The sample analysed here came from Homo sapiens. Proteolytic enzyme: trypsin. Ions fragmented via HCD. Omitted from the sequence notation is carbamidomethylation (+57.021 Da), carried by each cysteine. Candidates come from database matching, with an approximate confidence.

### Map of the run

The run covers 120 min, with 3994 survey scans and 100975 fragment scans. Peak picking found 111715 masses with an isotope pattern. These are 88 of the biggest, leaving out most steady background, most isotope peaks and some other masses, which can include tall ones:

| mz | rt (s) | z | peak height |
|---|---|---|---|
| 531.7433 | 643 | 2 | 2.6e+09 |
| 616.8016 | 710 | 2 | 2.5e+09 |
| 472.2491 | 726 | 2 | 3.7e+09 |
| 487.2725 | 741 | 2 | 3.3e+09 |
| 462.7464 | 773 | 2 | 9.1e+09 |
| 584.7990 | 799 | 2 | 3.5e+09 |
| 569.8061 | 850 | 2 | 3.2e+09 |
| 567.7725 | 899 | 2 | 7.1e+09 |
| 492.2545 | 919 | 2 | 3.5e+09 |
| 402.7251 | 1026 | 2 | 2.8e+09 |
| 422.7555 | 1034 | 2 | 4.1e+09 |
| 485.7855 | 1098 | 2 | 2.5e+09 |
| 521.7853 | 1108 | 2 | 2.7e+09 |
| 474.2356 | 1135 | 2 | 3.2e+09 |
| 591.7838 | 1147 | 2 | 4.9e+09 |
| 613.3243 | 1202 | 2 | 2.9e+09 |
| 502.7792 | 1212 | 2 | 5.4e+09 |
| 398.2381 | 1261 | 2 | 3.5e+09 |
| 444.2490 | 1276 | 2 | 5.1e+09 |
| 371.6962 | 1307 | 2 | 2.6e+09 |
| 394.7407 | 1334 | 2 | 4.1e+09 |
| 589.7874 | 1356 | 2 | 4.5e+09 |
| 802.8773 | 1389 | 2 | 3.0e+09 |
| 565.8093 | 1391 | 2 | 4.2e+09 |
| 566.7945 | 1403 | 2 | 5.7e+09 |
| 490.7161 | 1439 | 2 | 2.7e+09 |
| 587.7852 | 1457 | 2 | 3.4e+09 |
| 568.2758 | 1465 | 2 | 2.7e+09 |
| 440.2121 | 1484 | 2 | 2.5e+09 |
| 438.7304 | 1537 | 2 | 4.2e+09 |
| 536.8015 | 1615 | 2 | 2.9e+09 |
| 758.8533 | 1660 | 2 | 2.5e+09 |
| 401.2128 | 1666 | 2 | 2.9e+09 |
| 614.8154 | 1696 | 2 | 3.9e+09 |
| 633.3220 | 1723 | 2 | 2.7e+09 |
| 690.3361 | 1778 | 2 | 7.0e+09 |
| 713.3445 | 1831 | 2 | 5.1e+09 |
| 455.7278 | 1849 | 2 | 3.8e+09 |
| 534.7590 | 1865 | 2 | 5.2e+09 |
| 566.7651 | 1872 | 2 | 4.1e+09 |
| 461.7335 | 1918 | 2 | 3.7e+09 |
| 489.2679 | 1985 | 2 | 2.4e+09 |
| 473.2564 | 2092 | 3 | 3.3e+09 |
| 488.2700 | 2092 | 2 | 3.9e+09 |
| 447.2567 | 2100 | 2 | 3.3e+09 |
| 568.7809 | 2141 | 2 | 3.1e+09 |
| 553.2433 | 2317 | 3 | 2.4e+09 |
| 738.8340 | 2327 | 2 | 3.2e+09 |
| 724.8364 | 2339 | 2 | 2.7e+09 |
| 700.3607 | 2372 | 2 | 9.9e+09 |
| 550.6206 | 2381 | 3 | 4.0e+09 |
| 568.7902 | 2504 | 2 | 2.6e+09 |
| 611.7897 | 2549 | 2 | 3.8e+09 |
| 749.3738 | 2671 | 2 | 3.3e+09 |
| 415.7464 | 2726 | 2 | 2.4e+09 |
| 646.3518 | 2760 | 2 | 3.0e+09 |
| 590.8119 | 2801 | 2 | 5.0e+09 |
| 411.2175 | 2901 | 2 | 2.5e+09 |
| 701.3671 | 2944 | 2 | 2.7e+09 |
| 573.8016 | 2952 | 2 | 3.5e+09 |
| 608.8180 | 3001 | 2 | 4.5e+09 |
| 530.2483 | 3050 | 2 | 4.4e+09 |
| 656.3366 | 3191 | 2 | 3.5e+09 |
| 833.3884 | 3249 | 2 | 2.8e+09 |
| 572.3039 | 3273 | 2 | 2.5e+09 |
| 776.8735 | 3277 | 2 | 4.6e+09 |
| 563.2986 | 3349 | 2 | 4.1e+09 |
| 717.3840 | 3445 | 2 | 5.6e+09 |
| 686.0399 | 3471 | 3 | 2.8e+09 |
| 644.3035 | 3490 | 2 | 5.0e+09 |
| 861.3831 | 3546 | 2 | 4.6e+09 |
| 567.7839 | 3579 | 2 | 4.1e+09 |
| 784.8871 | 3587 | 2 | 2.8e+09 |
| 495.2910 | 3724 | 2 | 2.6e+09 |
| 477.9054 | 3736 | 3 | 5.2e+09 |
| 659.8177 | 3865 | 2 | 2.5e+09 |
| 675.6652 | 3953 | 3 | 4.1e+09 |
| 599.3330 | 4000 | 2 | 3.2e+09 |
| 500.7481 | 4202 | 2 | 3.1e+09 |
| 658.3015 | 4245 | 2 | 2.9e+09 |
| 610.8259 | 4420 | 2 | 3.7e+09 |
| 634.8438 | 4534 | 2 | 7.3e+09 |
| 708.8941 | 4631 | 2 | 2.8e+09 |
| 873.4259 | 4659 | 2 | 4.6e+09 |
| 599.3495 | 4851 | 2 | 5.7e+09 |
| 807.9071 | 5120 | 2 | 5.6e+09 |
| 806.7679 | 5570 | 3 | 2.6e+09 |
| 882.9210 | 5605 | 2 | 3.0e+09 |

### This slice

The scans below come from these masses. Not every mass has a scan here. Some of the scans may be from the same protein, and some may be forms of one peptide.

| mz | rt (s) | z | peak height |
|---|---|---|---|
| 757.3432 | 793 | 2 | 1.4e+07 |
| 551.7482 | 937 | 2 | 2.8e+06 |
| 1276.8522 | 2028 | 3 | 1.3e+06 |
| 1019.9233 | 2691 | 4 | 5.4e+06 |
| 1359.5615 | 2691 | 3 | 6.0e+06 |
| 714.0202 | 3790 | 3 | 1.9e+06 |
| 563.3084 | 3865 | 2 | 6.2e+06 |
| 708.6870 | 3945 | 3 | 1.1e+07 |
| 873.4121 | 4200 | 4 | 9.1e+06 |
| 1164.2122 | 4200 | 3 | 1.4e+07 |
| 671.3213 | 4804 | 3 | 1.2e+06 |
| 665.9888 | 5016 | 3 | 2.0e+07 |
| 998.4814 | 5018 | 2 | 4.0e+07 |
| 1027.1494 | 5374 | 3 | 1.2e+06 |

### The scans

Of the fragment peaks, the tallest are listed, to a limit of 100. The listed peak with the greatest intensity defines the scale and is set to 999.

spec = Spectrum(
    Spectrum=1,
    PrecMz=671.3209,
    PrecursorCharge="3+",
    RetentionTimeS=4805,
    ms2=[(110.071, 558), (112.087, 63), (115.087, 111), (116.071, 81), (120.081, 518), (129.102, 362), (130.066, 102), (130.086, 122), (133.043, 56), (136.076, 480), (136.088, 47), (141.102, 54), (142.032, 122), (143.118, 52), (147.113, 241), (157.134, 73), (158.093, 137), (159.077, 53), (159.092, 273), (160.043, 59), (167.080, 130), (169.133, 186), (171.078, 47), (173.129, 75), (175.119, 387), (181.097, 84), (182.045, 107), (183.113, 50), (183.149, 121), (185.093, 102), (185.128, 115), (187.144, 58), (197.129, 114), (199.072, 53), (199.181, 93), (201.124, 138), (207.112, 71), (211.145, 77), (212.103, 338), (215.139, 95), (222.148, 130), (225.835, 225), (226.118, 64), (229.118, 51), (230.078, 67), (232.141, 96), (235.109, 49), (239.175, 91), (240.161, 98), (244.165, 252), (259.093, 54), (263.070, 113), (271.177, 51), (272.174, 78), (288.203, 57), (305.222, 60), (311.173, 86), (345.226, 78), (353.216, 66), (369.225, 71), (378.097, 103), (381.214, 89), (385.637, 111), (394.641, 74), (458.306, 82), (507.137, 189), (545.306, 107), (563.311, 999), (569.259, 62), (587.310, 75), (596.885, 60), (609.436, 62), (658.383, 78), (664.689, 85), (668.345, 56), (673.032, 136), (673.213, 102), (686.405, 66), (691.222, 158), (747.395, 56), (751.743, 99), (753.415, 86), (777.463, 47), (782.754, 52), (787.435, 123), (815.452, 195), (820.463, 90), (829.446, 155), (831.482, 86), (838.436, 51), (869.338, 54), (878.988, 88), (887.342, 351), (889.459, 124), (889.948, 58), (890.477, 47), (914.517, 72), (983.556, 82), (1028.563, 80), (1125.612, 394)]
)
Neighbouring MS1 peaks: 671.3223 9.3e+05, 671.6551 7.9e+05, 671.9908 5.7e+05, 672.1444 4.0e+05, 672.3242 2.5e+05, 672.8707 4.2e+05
Labelled peaks: 147.11 is y1 | 244.17 is y2 | 686.41 is y6 | 815.45 is y7 | 914.52 is y8 | 1028.56 is y9 | 1125.61 is y10 | 563.31 is y10^2+ | 753.42 is y14^2+ | 263.07 is b2 | 378.10 is b3 | 507.14 is b4 | 691.22 is b6 | 887.34 is b8 | 129.10 is y1-H2O | 130.09 is y1-NH3 | 199.07 is b2-CH4SO | 673.21 is b6-H2O | 869.34 is b8-H2O | 311.17 is internal VPN | 381.21 is internal PSPV | 569.26 is internal PNVEE
Plausible peptides: {"DM[+15.9949]DEPSPVPNVEEVTLPK": "firm, 99%"}
Source protein: SWI/SNF complex subunit SMARCC2 (SMARCC2, Q8TAQ2)

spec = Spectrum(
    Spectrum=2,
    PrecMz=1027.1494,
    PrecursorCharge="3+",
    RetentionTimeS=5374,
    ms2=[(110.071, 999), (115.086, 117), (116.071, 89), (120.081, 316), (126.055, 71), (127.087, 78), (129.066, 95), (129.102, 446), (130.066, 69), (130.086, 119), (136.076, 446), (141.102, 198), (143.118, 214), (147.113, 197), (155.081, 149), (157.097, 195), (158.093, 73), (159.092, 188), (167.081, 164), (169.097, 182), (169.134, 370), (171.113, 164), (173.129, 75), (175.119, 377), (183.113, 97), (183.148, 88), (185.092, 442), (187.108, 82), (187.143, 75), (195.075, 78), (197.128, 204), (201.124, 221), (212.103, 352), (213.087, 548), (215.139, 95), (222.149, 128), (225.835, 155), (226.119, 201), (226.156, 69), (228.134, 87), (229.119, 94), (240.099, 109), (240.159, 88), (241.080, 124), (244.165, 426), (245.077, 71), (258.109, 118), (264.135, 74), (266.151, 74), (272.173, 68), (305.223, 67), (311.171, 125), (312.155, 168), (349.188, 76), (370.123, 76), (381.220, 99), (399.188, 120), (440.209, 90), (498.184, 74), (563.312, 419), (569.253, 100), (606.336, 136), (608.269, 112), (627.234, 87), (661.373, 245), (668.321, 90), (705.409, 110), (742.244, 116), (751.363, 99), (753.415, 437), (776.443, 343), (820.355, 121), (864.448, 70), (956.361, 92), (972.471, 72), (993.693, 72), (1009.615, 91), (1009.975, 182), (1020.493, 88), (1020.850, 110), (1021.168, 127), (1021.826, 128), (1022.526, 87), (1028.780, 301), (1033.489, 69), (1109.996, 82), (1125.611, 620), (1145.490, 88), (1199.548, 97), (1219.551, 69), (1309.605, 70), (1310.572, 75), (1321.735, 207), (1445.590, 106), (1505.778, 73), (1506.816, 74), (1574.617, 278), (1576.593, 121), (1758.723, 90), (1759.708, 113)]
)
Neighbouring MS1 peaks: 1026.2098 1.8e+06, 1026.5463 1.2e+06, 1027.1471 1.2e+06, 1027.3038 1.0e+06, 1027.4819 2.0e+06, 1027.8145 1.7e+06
Labelled peaks: 147.11 is y1 | 244.17 is y2 | 1125.61 is y10 | 563.31 is y10^2+ | 1321.74 is y12 | 661.37 is y12^2+ | 753.42 is y14^2+ | 241.08 is b2 | 370.12 is b3 | 498.18 is b4 | 627.23 is b5 | 742.24 is b6 | 1445.59 is b12 | 1574.62 is b13 | 1758.72 is b15 | 129.10 is y1-H2O | 130.09 is y1-NH3 | 226.16 is y2-H2O | 213.09 is a2 | 311.17 is internal VPN | 569.25 is internal PNVEE | 668.32 is internal PNVEEV
Plausible peptides: {"[-18.0106]-EEEQEDLTKDMDEPSPVPNVEEVTLPK": "speculative, 35%", "another sequence or form": "fair, 65%"}
Source protein: SWI/SNF complex subunit SMARCC2 (SMARCC2, Q8TAQ2), if the peptide is right

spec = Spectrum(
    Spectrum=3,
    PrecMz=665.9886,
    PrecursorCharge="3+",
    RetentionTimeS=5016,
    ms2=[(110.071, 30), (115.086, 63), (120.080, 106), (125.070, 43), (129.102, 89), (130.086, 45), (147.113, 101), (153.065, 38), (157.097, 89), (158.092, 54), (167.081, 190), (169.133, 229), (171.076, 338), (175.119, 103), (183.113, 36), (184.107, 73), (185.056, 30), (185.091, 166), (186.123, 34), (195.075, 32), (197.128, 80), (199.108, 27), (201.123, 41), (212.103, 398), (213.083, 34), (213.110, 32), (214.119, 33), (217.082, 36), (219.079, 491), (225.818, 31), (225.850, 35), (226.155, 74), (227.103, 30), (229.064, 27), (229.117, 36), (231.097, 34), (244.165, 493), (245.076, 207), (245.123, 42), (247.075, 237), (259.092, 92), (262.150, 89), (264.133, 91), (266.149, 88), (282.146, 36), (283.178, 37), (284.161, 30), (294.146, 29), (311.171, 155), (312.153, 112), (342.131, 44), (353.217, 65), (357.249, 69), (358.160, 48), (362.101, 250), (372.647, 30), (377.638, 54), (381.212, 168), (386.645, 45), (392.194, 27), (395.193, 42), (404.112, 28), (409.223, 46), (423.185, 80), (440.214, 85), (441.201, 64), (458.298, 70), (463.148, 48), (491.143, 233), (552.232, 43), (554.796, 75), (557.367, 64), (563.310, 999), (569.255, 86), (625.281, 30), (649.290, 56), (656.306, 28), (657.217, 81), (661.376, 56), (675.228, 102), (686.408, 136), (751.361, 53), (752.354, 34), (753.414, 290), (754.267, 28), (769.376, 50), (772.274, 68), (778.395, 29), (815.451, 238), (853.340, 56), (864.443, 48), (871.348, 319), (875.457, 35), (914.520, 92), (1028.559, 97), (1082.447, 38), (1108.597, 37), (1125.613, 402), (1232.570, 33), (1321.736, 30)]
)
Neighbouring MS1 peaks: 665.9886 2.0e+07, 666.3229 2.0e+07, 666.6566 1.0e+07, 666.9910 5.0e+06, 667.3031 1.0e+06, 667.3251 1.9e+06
Relative to scan 1, this peptide measures about 16.00 Da lighter. Recurring here: that scan's y2, y6, y7, y8, y9, y10, y10^2+ and y14^2+. Shifted by that mass: scan 1's b2 to 247.08, b3 to 362.10, b4 to 491.14, b6 to 675.23, b8 to 871.35.
Labelled peaks: 147.11 is y1 | 244.17 is y2 | 357.25 is y3 | 458.30 is y4 | 557.37 is y5 | 686.41 is y6 | 815.45 is y7 | 914.52 is y8 | 1028.56 is y9 | 1125.61 is y10 | 563.31 is y10^2+ | 1321.74 is y12 | 661.38 is y12^2+ | 753.41 is y14^2+ | 875.46 is y16^2+ | 247.08 is b2 | 362.10 is b3 | 491.14 is b4 | 675.23 is b6 | 772.27 is b7 | 871.35 is b8 | 1082.45 is b10 | 129.10 is y1-H2O | 130.09 is y1-NH3 | 226.16 is y2-H2O | 1108.60 is y10-NH3 | 554.80 is y10-NH3^2+ | 229.06 is b2-H2O | 657.22 is b6-H2O | 754.27 is b7-H2O | 853.34 is b8-H2O | 219.08 is a2 | 463.15 is a4 | 157.10 is internal PS-CO | 167.08 is internal PS-H2O | 169.13 is internal PV-CO | 183.11 is internal VT-H2O | 184.11 is internal PN-CO | 185.09 is internal PS | 186.12 is internal NV-CO | 197.13 is internal PV | 199.11 is internal EP-CO | 201.12 is internal VT | 212.10 is internal PN | 214.12 is internal NV | 217.08 is internal DE-CO | 227.10 is internal EP | 229.12 is internal VE | 231.10 is internal EE-CO | 245.08 is internal DE | 259.09 is internal EE | 264.13 is internal PSP-H2O | 266.15 is internal SPV-H2O | 282.15 is internal PSP | 284.16 is internal SPV | 311.17 is internal VPN | 342.13 is internal DEP | 358.16 is internal VEE | 381.21 is internal PSPV | 440.21 is internal PNVE | 569.26 is internal PNVEE
Plausible peptides: {"DMDEPSPVPNVEEVTLPK": "firm, 99%"}
Source protein: SWI/SNF complex subunit SMARCC2 (SMARCC2, Q8TAQ2)

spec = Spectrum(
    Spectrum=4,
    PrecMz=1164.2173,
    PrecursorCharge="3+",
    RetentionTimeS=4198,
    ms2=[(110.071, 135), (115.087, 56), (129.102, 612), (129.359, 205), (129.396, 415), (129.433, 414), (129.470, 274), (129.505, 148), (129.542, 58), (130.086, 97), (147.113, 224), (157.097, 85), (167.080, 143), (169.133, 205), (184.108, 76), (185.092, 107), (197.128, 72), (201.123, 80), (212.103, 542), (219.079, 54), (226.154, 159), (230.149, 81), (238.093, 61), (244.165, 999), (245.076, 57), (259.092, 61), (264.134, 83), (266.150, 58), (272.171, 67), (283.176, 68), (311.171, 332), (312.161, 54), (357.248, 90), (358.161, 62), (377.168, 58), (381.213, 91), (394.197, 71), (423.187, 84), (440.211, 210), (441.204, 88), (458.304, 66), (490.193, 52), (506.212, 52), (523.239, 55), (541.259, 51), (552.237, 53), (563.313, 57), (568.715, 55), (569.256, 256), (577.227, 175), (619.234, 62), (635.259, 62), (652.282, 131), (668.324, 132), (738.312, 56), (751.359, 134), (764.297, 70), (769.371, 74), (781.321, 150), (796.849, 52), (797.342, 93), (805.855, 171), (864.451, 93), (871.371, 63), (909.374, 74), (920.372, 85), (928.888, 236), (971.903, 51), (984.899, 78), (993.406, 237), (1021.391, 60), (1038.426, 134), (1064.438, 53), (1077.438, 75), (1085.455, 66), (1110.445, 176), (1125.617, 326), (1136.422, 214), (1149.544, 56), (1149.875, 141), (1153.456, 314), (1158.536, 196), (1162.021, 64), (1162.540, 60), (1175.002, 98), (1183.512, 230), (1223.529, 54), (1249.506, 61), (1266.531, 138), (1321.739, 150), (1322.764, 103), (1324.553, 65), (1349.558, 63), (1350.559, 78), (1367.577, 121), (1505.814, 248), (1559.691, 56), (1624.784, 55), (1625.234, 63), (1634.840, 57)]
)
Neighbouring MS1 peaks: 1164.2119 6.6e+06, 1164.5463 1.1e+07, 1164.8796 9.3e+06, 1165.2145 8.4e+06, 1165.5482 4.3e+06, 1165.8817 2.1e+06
Relative to scan 3, this peptide measures about 1494.69 Da heavier. Recurring here: that scan's y1, y2, y3, y4, y10, y10^2+ and y12.
Labelled peaks: 147.11 is y1 | 244.17 is y2 | 357.25 is y3 | 458.30 is y4 | 1125.62 is y10 | 563.31 is y10^2+ | 1321.74 is y12 | 1505.81 is y14 | 1634.84 is y15 | 238.09 is b2 | 394.20 is b3 | 523.24 is b4 | 652.28 is b5 | 781.32 is b6 | 909.37 is b7 | 1038.43 is b8 | 1153.46 is b9 | 577.23 is b9^2+ | 1266.53 is b10 | 1367.58 is b11 | 805.86 is b13^2+ | 871.37 is b14^2+ | 928.89 is b15^2+ | 993.41 is b16^2+ | 1085.46 is b18^2+ | 1183.51 is b20^2+ | 129.10 is y1-H2O | 130.09 is y1-NH3 | 226.15 is y2-H2O | 377.17 is b3-NH3 | 506.21 is b4-NH3 | 635.26 is b5-NH3 | 764.30 is b6-NH3 | 1021.39 is b8-NH3 | 1136.42 is b9-NH3 | 568.72 is b9-NH3^2+ | 1249.51 is b10-NH3 | 1349.56 is b11-H2O | 1350.56 is b11-NH3 | 796.85 is b13-H2O^2+ | 797.34 is b13-NH3^2+ | 920.37 is b15-NH3^2+ | 984.90 is b16-NH3^2+ | 1175.00 is b20-NH3^2+ | 1223.53 is b21-NH3^2+ | 1158.54 is prec-NH3^3+ | 157.10 is internal PS-CO | 167.08 is internal PS-H2O | 169.13 is internal PV-CO | 184.11 is internal PN-CO | 185.09 is internal PS | 197.13 is internal PV | 201.12 is internal VT | 212.10 is internal PN | 230.15 is internal TK | 245.08 is internal ED | 259.09 is internal EE | 311.17 is internal VPN | 358.16 is internal EDL | 381.21 is internal PSPV | 440.21 is internal PNVE | 490.19 is internal KDMD | 569.26 is internal PNVEE | 668.32 is internal PNVEEV | 110.07 is immonium H
Plausible peptides: {"[+43.0058]-GHREEEQEDLTKDMDEPSPVPNVEEVTLPK": "good, 90%"}
Source protein: SWI/SNF complex subunit SMARCC2 (SMARCC2, Q8TAQ2)

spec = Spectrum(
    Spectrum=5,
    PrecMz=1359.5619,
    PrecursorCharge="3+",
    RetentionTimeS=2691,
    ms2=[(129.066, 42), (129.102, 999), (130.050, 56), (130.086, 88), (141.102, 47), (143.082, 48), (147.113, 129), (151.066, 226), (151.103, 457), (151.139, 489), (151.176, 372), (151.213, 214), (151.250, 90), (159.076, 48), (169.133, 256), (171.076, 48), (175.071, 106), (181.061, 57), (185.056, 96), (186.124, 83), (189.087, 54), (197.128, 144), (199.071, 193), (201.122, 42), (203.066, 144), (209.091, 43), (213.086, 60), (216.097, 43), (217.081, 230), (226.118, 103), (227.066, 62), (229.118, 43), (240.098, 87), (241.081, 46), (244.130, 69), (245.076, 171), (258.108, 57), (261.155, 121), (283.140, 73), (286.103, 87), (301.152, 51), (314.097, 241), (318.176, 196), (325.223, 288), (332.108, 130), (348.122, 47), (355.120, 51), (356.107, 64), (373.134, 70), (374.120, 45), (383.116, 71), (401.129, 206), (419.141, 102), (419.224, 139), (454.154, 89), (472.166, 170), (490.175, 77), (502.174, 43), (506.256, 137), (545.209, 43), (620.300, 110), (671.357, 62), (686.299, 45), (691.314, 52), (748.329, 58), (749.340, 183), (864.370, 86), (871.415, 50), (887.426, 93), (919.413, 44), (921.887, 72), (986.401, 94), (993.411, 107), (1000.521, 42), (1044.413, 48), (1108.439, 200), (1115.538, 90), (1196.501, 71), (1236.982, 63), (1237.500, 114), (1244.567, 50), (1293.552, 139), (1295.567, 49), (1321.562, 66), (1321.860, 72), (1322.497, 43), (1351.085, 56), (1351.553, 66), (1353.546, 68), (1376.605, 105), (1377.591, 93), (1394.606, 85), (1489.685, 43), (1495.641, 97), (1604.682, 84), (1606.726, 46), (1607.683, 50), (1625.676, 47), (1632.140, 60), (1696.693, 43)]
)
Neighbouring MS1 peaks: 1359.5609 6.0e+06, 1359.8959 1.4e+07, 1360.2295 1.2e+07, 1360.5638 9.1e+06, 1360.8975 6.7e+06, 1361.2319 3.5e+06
Labelled peaks: 147.11 is y1 | 261.16 is y2 | 318.18 is y3 | 419.22 is y4 | 506.26 is y5 | 620.30 is y6 | 749.34 is y7 | 864.37 is y8 | 993.41 is y9 | 1108.44 is y10 | 1293.55 is y12 | 1394.61 is y13 | 1495.64 is y14 | 748.33 is y14^2+ | 921.89 is y17^2+ | 986.40 is y18^2+ | 1236.98 is y22^2+ | 1632.14 is y30^2+ | 203.07 is b2 | 332.11 is b3 | 419.14 is b4 | 490.18 is b5 | 686.30 is b7 | 871.42 is b9 | 1376.61 is b14 | 1489.69 is b15 | 129.10 is y1-H2O | 130.09 is y1-NH3 | 244.13 is y2-NH3 | 301.15 is y3-NH3 | 1377.59 is y13-NH3 | 1607.68 is y15-NH3 | 185.06 is b2-H2O | 314.10 is b3-H2O | 401.13 is b4-H2O | 472.17 is b5-H2O | 175.07 is a2 | 1353.55 is prec-H2O^3+ | 216.10 is internal GGT | 325.22 is internal PVK | 348.12 is internal MTD | 356.11 is internal EDE-H2O | 373.13 is internal DEQ | 374.12 is internal EDE | 502.17 is internal DEQE
Plausible peptides: {"DSESAPVKGGTMTDLDEQEDESMETTGKDEDENSTGNK": "firm, 99%"}
Source protein: SWI/SNF complex subunit SMARCC2 (SMARCC2, Q8TAQ2)

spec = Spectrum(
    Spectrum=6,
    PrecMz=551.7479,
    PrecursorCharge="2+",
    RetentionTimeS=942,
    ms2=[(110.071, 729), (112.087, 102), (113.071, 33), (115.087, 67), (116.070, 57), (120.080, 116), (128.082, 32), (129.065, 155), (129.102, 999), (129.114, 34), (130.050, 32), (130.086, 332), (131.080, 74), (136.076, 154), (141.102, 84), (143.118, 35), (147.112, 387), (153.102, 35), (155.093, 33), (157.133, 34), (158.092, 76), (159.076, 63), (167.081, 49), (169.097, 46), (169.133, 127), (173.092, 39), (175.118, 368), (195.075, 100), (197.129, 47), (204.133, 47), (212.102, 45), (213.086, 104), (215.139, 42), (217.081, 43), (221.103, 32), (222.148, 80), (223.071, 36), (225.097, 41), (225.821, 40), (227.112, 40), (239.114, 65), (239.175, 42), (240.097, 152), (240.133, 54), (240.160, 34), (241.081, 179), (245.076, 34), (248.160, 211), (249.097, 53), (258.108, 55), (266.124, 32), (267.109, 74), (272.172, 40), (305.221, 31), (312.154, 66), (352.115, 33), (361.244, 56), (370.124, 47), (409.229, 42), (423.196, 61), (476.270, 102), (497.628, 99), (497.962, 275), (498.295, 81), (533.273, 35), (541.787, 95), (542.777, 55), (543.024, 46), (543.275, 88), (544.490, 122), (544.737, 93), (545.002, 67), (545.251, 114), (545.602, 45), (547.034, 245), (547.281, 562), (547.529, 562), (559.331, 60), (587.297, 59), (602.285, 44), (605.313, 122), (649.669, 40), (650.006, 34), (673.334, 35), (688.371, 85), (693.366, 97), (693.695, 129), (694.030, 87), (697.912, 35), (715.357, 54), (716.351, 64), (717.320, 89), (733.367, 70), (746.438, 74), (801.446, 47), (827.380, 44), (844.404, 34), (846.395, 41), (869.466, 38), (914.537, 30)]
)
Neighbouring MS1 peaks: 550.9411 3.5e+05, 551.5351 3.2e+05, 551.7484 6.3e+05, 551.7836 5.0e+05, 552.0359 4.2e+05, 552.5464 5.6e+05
Labelled peaks: 147.11 is y1 | 248.16 is y2 | 361.24 is y3 | 476.27 is y4 | 605.31 is y5 | 733.37 is y6 | 241.08 is b2 | 370.12 is b3 | 129.10 is y1-H2O | 130.09 is y1-NH3 | 587.30 is y5-H2O | 715.36 is y6-H2O | 716.35 is y6-NH3 | 844.40 is y7-H2O | 423.20 is y7-NH3^2+ | 223.07 is b2-H2O | 352.12 is b3-H2O | 213.09 is a2
Plausible peptides: {"EE[-18.0106]EQEDLTK": "tentative, 45%", "E[-18.0106]EEQEDLTK": "speculative, 35%", "EEE[-18.0106]QEDLTK": "speculative, 10%"}
Source protein: SWI/SNF complex subunit SMARCC2 (SMARCC2, Q8TAQ2)

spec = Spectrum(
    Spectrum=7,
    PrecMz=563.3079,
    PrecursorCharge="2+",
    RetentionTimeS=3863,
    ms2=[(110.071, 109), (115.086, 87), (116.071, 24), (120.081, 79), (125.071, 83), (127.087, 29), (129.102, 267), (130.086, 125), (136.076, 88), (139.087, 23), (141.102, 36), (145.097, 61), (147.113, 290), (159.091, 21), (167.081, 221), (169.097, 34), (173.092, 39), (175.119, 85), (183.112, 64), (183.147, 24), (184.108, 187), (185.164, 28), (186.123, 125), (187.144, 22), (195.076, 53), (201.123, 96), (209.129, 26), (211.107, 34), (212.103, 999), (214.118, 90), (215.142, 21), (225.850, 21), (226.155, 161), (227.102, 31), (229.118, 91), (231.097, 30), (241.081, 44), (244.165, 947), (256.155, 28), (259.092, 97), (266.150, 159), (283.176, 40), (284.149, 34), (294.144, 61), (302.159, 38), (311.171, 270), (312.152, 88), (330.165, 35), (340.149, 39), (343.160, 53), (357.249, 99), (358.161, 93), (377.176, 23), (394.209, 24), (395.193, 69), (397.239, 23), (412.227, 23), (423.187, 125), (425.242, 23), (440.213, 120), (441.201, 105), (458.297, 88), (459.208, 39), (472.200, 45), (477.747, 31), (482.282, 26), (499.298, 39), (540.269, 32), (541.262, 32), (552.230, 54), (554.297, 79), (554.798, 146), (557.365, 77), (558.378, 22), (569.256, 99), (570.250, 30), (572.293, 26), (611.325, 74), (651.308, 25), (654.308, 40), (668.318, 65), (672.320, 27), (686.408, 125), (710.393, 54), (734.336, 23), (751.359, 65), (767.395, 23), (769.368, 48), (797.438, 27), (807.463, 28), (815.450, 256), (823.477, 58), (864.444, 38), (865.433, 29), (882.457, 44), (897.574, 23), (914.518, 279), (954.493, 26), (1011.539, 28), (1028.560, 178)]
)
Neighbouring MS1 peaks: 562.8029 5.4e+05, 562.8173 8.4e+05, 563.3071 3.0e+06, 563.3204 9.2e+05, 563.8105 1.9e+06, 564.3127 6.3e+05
Compared with scan 3, the neutral mass is about 870.34 Da lighter. Recurring here: that scan's y2, y3, y4, y5, y6, y7, y8 and y9. Shifted by that mass: that scan's b10 to 212.10 (b2 here).
Labelled peaks: 147.11 is y1 | 244.17 is y2 | 357.25 is y3 | 458.30 is y4 | 557.37 is y5 | 686.41 is y6 | 815.45 is y7 | 914.52 is y8 | 1028.56 is y9 | 212.10 is b2 | 311.17 is b3 | 440.21 is b4 | 569.26 is b5 | 668.32 is b6 | 769.37 is b7 | 882.46 is b8 | 129.10 is y1-H2O | 130.09 is y1-NH3 | 226.16 is y2-H2O | 797.44 is y7-H2O | 1011.54 is y9-NH3 | 195.08 is b2-NH3 | 294.14 is b3-NH3 | 423.19 is b4-NH3 | 552.23 is b5-NH3 | 751.36 is b7-H2O | 864.44 is b8-H2O | 865.43 is b8-NH3 | 184.11 is a2 | 283.18 is a3 | 541.26 is a5 | 554.80 is prec-NH3^2+ | 183.11 is internal VT-H2O | 186.12 is internal NV-CO | 201.12 is internal VT | 211.11 is internal VE-H2O | 214.12 is internal NV | 229.12 is internal VE | 231.10 is internal EE-CO | 241.08 is internal EE-H2O | 259.09 is internal EE | 312.15 is internal EVT-H2O | 330.17 is internal EVT | 340.15 is internal VEE-H2O | 343.16 is internal NVE | 358.16 is internal VEE | 459.21 is internal EEVT | 472.20 is internal NVEE
Plausible peptides: {"PNVEEVTLPK": "firm, 99%"}
Source protein: SWI/SNF complex subunit SMARCC2 (SMARCC2, Q8TAQ2)

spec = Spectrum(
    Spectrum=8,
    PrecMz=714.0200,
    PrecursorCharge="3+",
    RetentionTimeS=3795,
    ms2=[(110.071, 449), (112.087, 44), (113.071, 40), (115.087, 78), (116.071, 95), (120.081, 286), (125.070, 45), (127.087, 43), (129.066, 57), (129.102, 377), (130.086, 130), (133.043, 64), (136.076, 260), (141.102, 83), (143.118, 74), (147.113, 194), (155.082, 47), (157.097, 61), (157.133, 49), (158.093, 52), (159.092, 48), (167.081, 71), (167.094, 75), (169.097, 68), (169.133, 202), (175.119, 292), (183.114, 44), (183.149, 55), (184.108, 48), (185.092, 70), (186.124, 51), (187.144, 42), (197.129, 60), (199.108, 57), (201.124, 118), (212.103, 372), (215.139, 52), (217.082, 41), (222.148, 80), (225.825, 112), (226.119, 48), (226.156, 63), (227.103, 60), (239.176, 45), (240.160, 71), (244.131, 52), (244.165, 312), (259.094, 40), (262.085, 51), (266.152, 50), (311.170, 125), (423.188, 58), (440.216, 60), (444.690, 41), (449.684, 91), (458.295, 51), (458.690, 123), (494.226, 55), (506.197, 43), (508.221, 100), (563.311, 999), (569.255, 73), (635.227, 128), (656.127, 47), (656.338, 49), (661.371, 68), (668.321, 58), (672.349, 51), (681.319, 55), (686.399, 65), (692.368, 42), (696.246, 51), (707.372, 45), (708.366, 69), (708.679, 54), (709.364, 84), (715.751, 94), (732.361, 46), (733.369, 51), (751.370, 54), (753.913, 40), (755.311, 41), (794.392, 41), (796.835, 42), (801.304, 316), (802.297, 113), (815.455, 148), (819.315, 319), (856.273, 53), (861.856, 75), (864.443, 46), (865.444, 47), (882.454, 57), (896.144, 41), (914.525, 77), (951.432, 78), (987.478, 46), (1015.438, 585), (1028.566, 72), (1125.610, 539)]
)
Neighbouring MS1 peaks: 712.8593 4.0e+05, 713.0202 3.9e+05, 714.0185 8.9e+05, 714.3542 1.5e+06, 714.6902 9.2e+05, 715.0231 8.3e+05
Relative to scan 1, this peptide measures about 128.10 Da heavier. Shared peaks include scan 1's y1, y2, y6, y7, y8, y9, y10 and y10^2+. Moved by the same mass: scan 1's b3 to 506.20 (b4 here), b4 to 635.23 (b5 here), b6 to 819.32 (b7 here), b8 to 1015.44 (b9 here).
Labelled peaks: 147.11 is y1 | 244.17 is y2 | 458.30 is y4 | 686.40 is y6 | 815.46 is y7 | 914.53 is y8 | 1028.57 is y9 | 1125.61 is y10 | 563.31 is y10^2+ | 661.37 is y12^2+ | 244.13 is b2 | 506.20 is b4 | 635.23 is b5 | 819.32 is b7 | 458.69 is b8^2+ | 1015.44 is b9 | 508.22 is b9^2+ | 129.10 is y1-H2O | 130.09 is y1-NH3 | 226.16 is y2-H2O | 226.12 is b2-H2O | 227.10 is b2-NH3 | 801.30 is b7-H2O | 802.30 is b7-NH3 | 449.68 is b8-H2O^2+ | 157.10 is internal PS-CO | 167.08 is internal PS-H2O | 169.13 is internal PV-CO | 183.11 is internal VT-H2O | 184.11 is internal PN-CO | 185.09 is internal PS | 187.14 is internal TL-CO | 197.13 is internal PV | 201.12 is internal VT | 212.10 is internal PN | 215.14 is internal TL | 259.09 is internal EE | 311.17 is internal VPN | 440.22 is internal PNVE | 569.26 is internal PNVEE | 668.32 is internal PNVEEV
Plausible peptides: {"KDM[+15.9949]DEPSPVPNVEEVTLPK": "firm, 99%"}
Source protein: SWI/SNF complex subunit SMARCC2 (SMARCC2, Q8TAQ2)

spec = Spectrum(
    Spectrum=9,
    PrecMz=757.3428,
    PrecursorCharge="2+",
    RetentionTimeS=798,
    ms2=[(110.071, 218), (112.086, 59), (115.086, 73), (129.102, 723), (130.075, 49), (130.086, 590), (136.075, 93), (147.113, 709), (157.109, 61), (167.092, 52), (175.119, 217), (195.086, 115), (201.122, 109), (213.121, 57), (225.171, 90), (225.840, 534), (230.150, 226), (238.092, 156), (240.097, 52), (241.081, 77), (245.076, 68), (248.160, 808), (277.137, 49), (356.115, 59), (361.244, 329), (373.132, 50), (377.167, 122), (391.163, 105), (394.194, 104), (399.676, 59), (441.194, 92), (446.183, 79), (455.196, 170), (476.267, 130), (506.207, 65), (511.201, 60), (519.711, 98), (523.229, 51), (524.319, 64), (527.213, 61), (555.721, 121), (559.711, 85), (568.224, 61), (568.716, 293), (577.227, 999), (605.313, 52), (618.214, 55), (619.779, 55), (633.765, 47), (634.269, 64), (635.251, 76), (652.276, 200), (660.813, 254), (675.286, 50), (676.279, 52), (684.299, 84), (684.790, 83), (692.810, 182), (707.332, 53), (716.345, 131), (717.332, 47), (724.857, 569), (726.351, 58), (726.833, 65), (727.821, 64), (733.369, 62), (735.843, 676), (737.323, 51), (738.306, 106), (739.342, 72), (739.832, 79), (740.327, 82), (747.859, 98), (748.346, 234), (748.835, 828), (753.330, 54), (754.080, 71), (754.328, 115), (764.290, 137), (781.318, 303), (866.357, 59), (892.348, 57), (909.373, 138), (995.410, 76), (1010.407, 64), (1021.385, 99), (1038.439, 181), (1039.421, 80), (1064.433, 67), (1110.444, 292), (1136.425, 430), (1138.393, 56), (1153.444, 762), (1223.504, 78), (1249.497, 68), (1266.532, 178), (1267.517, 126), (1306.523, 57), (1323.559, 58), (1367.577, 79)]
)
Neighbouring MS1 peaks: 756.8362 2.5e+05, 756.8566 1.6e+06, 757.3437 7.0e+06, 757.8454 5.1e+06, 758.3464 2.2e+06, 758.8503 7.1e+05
Compared with scan 4, the neutral mass is about 1976.96 Da lighter. Recurring here: that scan's b5, b6, b7, b9, b9^2+, b10, b11 and y1.
Labelled peaks: 147.11 is y1 | 248.16 is y2 | 361.24 is y3 | 476.27 is y4 | 605.31 is y5 | 733.37 is y6 | 707.33 is y11^2+ | 238.09 is b2 | 394.19 is b3 | 523.23 is b4 | 652.28 is b5 | 781.32 is b6 | 391.16 is b6^2+ | 909.37 is b7 | 455.20 is b7^2+ | 519.71 is b8^2+ | 1153.44 is b9 | 577.23 is b9^2+ | 1266.53 is b10 | 633.77 is b10^2+ | 1367.58 is b11 | 684.30 is b11^2+ | 129.10 is y1-H2O | 130.09 is y1-NH3 | 230.15 is y2-H2O | 716.35 is y6-NH3 | 377.17 is b3-NH3 | 506.21 is b4-NH3 | 634.27 is b5-H2O | 635.25 is b5-NH3 | 764.29 is b6-NH3 | 892.35 is b7-NH3 | 446.18 is b7-H2O^2+ | 1021.39 is b8-NH3 | 511.20 is b8-NH3^2+ | 1136.43 is b9-NH3 | 568.22 is b9-H2O^2+ | 568.72 is b9-NH3^2+ | 1249.50 is b10-NH3 | 675.29 is b11-H2O^2+ | 748.35 is prec-H2O^2+ | 748.84 is prec-NH3^2+ | 245.08 is internal ED | 373.13 is internal QED | 110.07 is immonium H | 112.09 is immonium R-NH3
Plausible peptides: {"[+43.0058]-GHREEEQEDLTK": "good, 85%", "another sequence or form": "speculative, 15%"}
Source protein: SWI/SNF complex subunit SMARCC2 (SMARCC2, Q8TAQ2)

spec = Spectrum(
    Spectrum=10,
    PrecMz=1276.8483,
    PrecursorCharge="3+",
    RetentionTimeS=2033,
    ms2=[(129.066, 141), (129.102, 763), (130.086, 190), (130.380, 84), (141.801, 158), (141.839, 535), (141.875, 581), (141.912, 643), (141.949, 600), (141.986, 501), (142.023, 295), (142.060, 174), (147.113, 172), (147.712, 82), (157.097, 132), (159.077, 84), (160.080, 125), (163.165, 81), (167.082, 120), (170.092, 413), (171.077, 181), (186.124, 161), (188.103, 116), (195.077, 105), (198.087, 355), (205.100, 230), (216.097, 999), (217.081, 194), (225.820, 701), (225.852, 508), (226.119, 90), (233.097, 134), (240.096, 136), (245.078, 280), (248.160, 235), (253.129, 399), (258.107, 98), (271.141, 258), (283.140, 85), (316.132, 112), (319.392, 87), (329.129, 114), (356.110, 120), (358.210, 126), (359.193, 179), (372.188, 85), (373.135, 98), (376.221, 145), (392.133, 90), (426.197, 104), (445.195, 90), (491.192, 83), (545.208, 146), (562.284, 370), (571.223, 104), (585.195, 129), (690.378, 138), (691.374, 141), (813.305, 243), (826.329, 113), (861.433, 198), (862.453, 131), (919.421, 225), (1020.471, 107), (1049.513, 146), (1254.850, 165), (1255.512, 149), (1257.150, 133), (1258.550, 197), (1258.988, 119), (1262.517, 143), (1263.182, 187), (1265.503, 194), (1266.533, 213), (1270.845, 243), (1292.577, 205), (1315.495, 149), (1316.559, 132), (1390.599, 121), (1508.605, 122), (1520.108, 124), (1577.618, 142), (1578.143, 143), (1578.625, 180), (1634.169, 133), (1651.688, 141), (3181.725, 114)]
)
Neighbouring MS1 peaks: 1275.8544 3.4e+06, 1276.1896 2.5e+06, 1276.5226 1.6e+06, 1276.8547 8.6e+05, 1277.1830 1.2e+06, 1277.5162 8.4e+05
Labelled peaks: 147.11 is y1 | 248.16 is y2 | 376.22 is y3 | 562.28 is y5 | 690.38 is y6 | 861.43 is y8 | 1049.51 is y10 | 1651.69 is y15 | 1508.61 is y27^2+ | 216.10 is b3 | 585.20 is b6 | 813.31 is b8 | 1634.17 is b30^2+ | 129.10 is y1-H2O | 130.09 is y1-NH3 | 358.21 is y3-H2O | 359.19 is y3-NH3 | 1390.60 is y13-NH3 | 198.09 is b3-H2O | 329.13 is b4-H2O | 188.10 is a3 | 1270.85 is prec-H2O^3+ | 373.14 is internal DEQ
Plausible peptides: {"GGTMTDLDEQEDESMETTGKDEDENSTGNKGEQTK and a sodium ion in place of a proton (+21.982 Da), position not fixed by the fragments": "tentative, 40%", "another sequence or form": "tentative, 60%"}
Source protein: SWI/SNF complex subunit SMARCC2 (SMARCC2, Q8TAQ2), if the peptide is right

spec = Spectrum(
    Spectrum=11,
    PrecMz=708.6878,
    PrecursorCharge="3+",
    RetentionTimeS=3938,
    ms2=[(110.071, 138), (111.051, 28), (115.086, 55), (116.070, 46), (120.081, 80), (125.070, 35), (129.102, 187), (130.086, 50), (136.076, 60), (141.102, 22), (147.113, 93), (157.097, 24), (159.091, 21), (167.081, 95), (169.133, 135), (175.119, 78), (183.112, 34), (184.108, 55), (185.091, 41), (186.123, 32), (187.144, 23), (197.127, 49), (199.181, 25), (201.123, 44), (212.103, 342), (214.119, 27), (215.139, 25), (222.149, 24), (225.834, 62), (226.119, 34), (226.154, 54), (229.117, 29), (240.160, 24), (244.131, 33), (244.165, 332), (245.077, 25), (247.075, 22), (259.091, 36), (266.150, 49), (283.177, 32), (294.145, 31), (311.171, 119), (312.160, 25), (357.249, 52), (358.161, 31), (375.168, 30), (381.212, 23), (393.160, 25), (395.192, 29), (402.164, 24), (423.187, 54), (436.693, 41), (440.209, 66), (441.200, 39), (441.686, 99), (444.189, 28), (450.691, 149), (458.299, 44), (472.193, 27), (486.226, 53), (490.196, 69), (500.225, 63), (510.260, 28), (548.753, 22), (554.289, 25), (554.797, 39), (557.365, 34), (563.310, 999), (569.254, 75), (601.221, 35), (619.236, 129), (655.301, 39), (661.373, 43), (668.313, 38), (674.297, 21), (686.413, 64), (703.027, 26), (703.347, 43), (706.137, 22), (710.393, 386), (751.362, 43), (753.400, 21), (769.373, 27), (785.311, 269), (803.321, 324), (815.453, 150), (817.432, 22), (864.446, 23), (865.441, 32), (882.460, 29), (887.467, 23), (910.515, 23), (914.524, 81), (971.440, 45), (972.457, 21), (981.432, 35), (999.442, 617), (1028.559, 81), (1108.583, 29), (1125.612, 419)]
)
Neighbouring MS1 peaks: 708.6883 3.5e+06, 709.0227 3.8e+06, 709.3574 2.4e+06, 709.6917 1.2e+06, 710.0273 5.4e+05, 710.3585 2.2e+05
Against scan 8, this peptide measures about 16.00 Da lighter. The peaks in common include scan 8's y4, y6, y7, y8, y9, y10, y10^2+ and y12^2+. Moved by the same mass, divided by the ion's charge: scan 8's b4 to 490.20, b5 to 619.24, b7 to 803.32, b8^2+ to 450.69, b9 to 999.44.
Labelled peaks: 147.11 is y1 | 244.17 is y2 | 357.25 is y3 | 458.30 is y4 | 557.37 is y5 | 686.41 is y6 | 815.45 is y7 | 914.52 is y8 | 1028.56 is y9 | 1125.61 is y10 | 563.31 is y10^2+ | 661.37 is y12^2+ | 244.13 is b2 | 375.17 is b3 | 490.20 is b4 | 619.24 is b5 | 803.32 is b7 | 402.16 is b7^2+ | 450.69 is b8^2+ | 999.44 is b9 | 500.23 is b9^2+ | 548.75 is b10^2+ | 655.30 is b12^2+ | 129.10 is y1-H2O | 130.09 is y1-NH3 | 226.15 is y2-H2O | 1108.58 is y10-NH3 | 554.80 is y10-NH3^2+ | 226.12 is b2-H2O | 601.22 is b5-H2O | 785.31 is b7-H2O | 393.16 is b7-H2O^2+ | 441.69 is b8-H2O^2+ | 981.43 is b9-H2O | 157.10 is internal PS-CO | 167.08 is internal PS-H2O | 169.13 is internal PV-CO | 183.11 is internal VT-H2O | 184.11 is internal PN-CO | 185.09 is internal PS | 186.12 is internal NV-CO | 187.14 is internal TL-CO | 197.13 is internal PV | 201.12 is internal VT | 212.10 is internal PN | 214.12 is internal NV | 215.14 is internal TL | 229.12 is internal VE | 245.08 is internal DE | 247.08 is internal DM | 259.09 is internal EE | 311.17 is internal VPN | 358.16 is internal VEE | 381.21 is internal PSPV | 569.25 is internal PNVEE
Plausible peptides: {"KDMDEPSPVPNVEEVTLPK": "firm, 99%"}
Source protein: SWI/SNF complex subunit SMARCC2 (SMARCC2, Q8TAQ2)

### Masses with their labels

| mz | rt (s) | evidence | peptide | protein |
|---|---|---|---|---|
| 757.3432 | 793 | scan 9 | [+43.0058]-GHREEEQEDLTK | SMARCC2 |
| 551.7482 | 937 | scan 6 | EE[-18.0106]EQEDLTK (site uncertain) | SMARCC2 |
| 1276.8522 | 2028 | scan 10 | GGTMTDLDEQEDESMETTGKDEDENSTGNKGEQTK + a sodium ion in place of a proton (+21.982 Da) (site open) (only a guess) | SMARCC2, if the peptide is right |
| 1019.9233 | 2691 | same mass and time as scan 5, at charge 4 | DSESAPVKGGTMTDLDEQEDESMETTGKDEDENSTGNK | SMARCC2 |
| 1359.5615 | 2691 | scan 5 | DSESAPVKGGTMTDLDEQEDESMETTGKDEDENSTGNK | SMARCC2 |
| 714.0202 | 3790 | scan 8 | KDM[+15.9949]DEPSPVPNVEEVTLPK | SMARCC2 |
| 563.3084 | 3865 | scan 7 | PNVEEVTLPK | SMARCC2 |
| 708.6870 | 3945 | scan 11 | KDMDEPSPVPNVEEVTLPK | SMARCC2 |
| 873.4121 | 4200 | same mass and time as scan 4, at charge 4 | [+43.0058]-GHREEEQEDLTKDMDEPSPVPNVEEVTLPK | SMARCC2 |
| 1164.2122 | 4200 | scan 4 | [+43.0058]-GHREEEQEDLTKDMDEPSPVPNVEEVTLPK | SMARCC2 |
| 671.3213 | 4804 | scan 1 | DM[+15.9949]DEPSPVPNVEEVTLPK | SMARCC2 |
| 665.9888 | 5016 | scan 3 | DMDEPSPVPNVEEVTLPK | SMARCC2 |
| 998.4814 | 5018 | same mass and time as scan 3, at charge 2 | DMDEPSPVPNVEEVTLPK | SMARCC2 |
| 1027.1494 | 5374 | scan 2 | [-18.0106]-EEEQEDLTKDMDEPSPVPNVEEVTLPK (only a guess) | SMARCC2, if the peptide is right |

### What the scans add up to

- Scans 1, 3, 4, 5, 6, 7, 8, 9 and 11: 7 peptides of SWI/SNF complex subunit SMARCC2 (SMARCC2, Q8TAQ2). These scans cover residues 330-359 and 366-403 of its 1214 residues. Scans 2 and 10 may belong here too.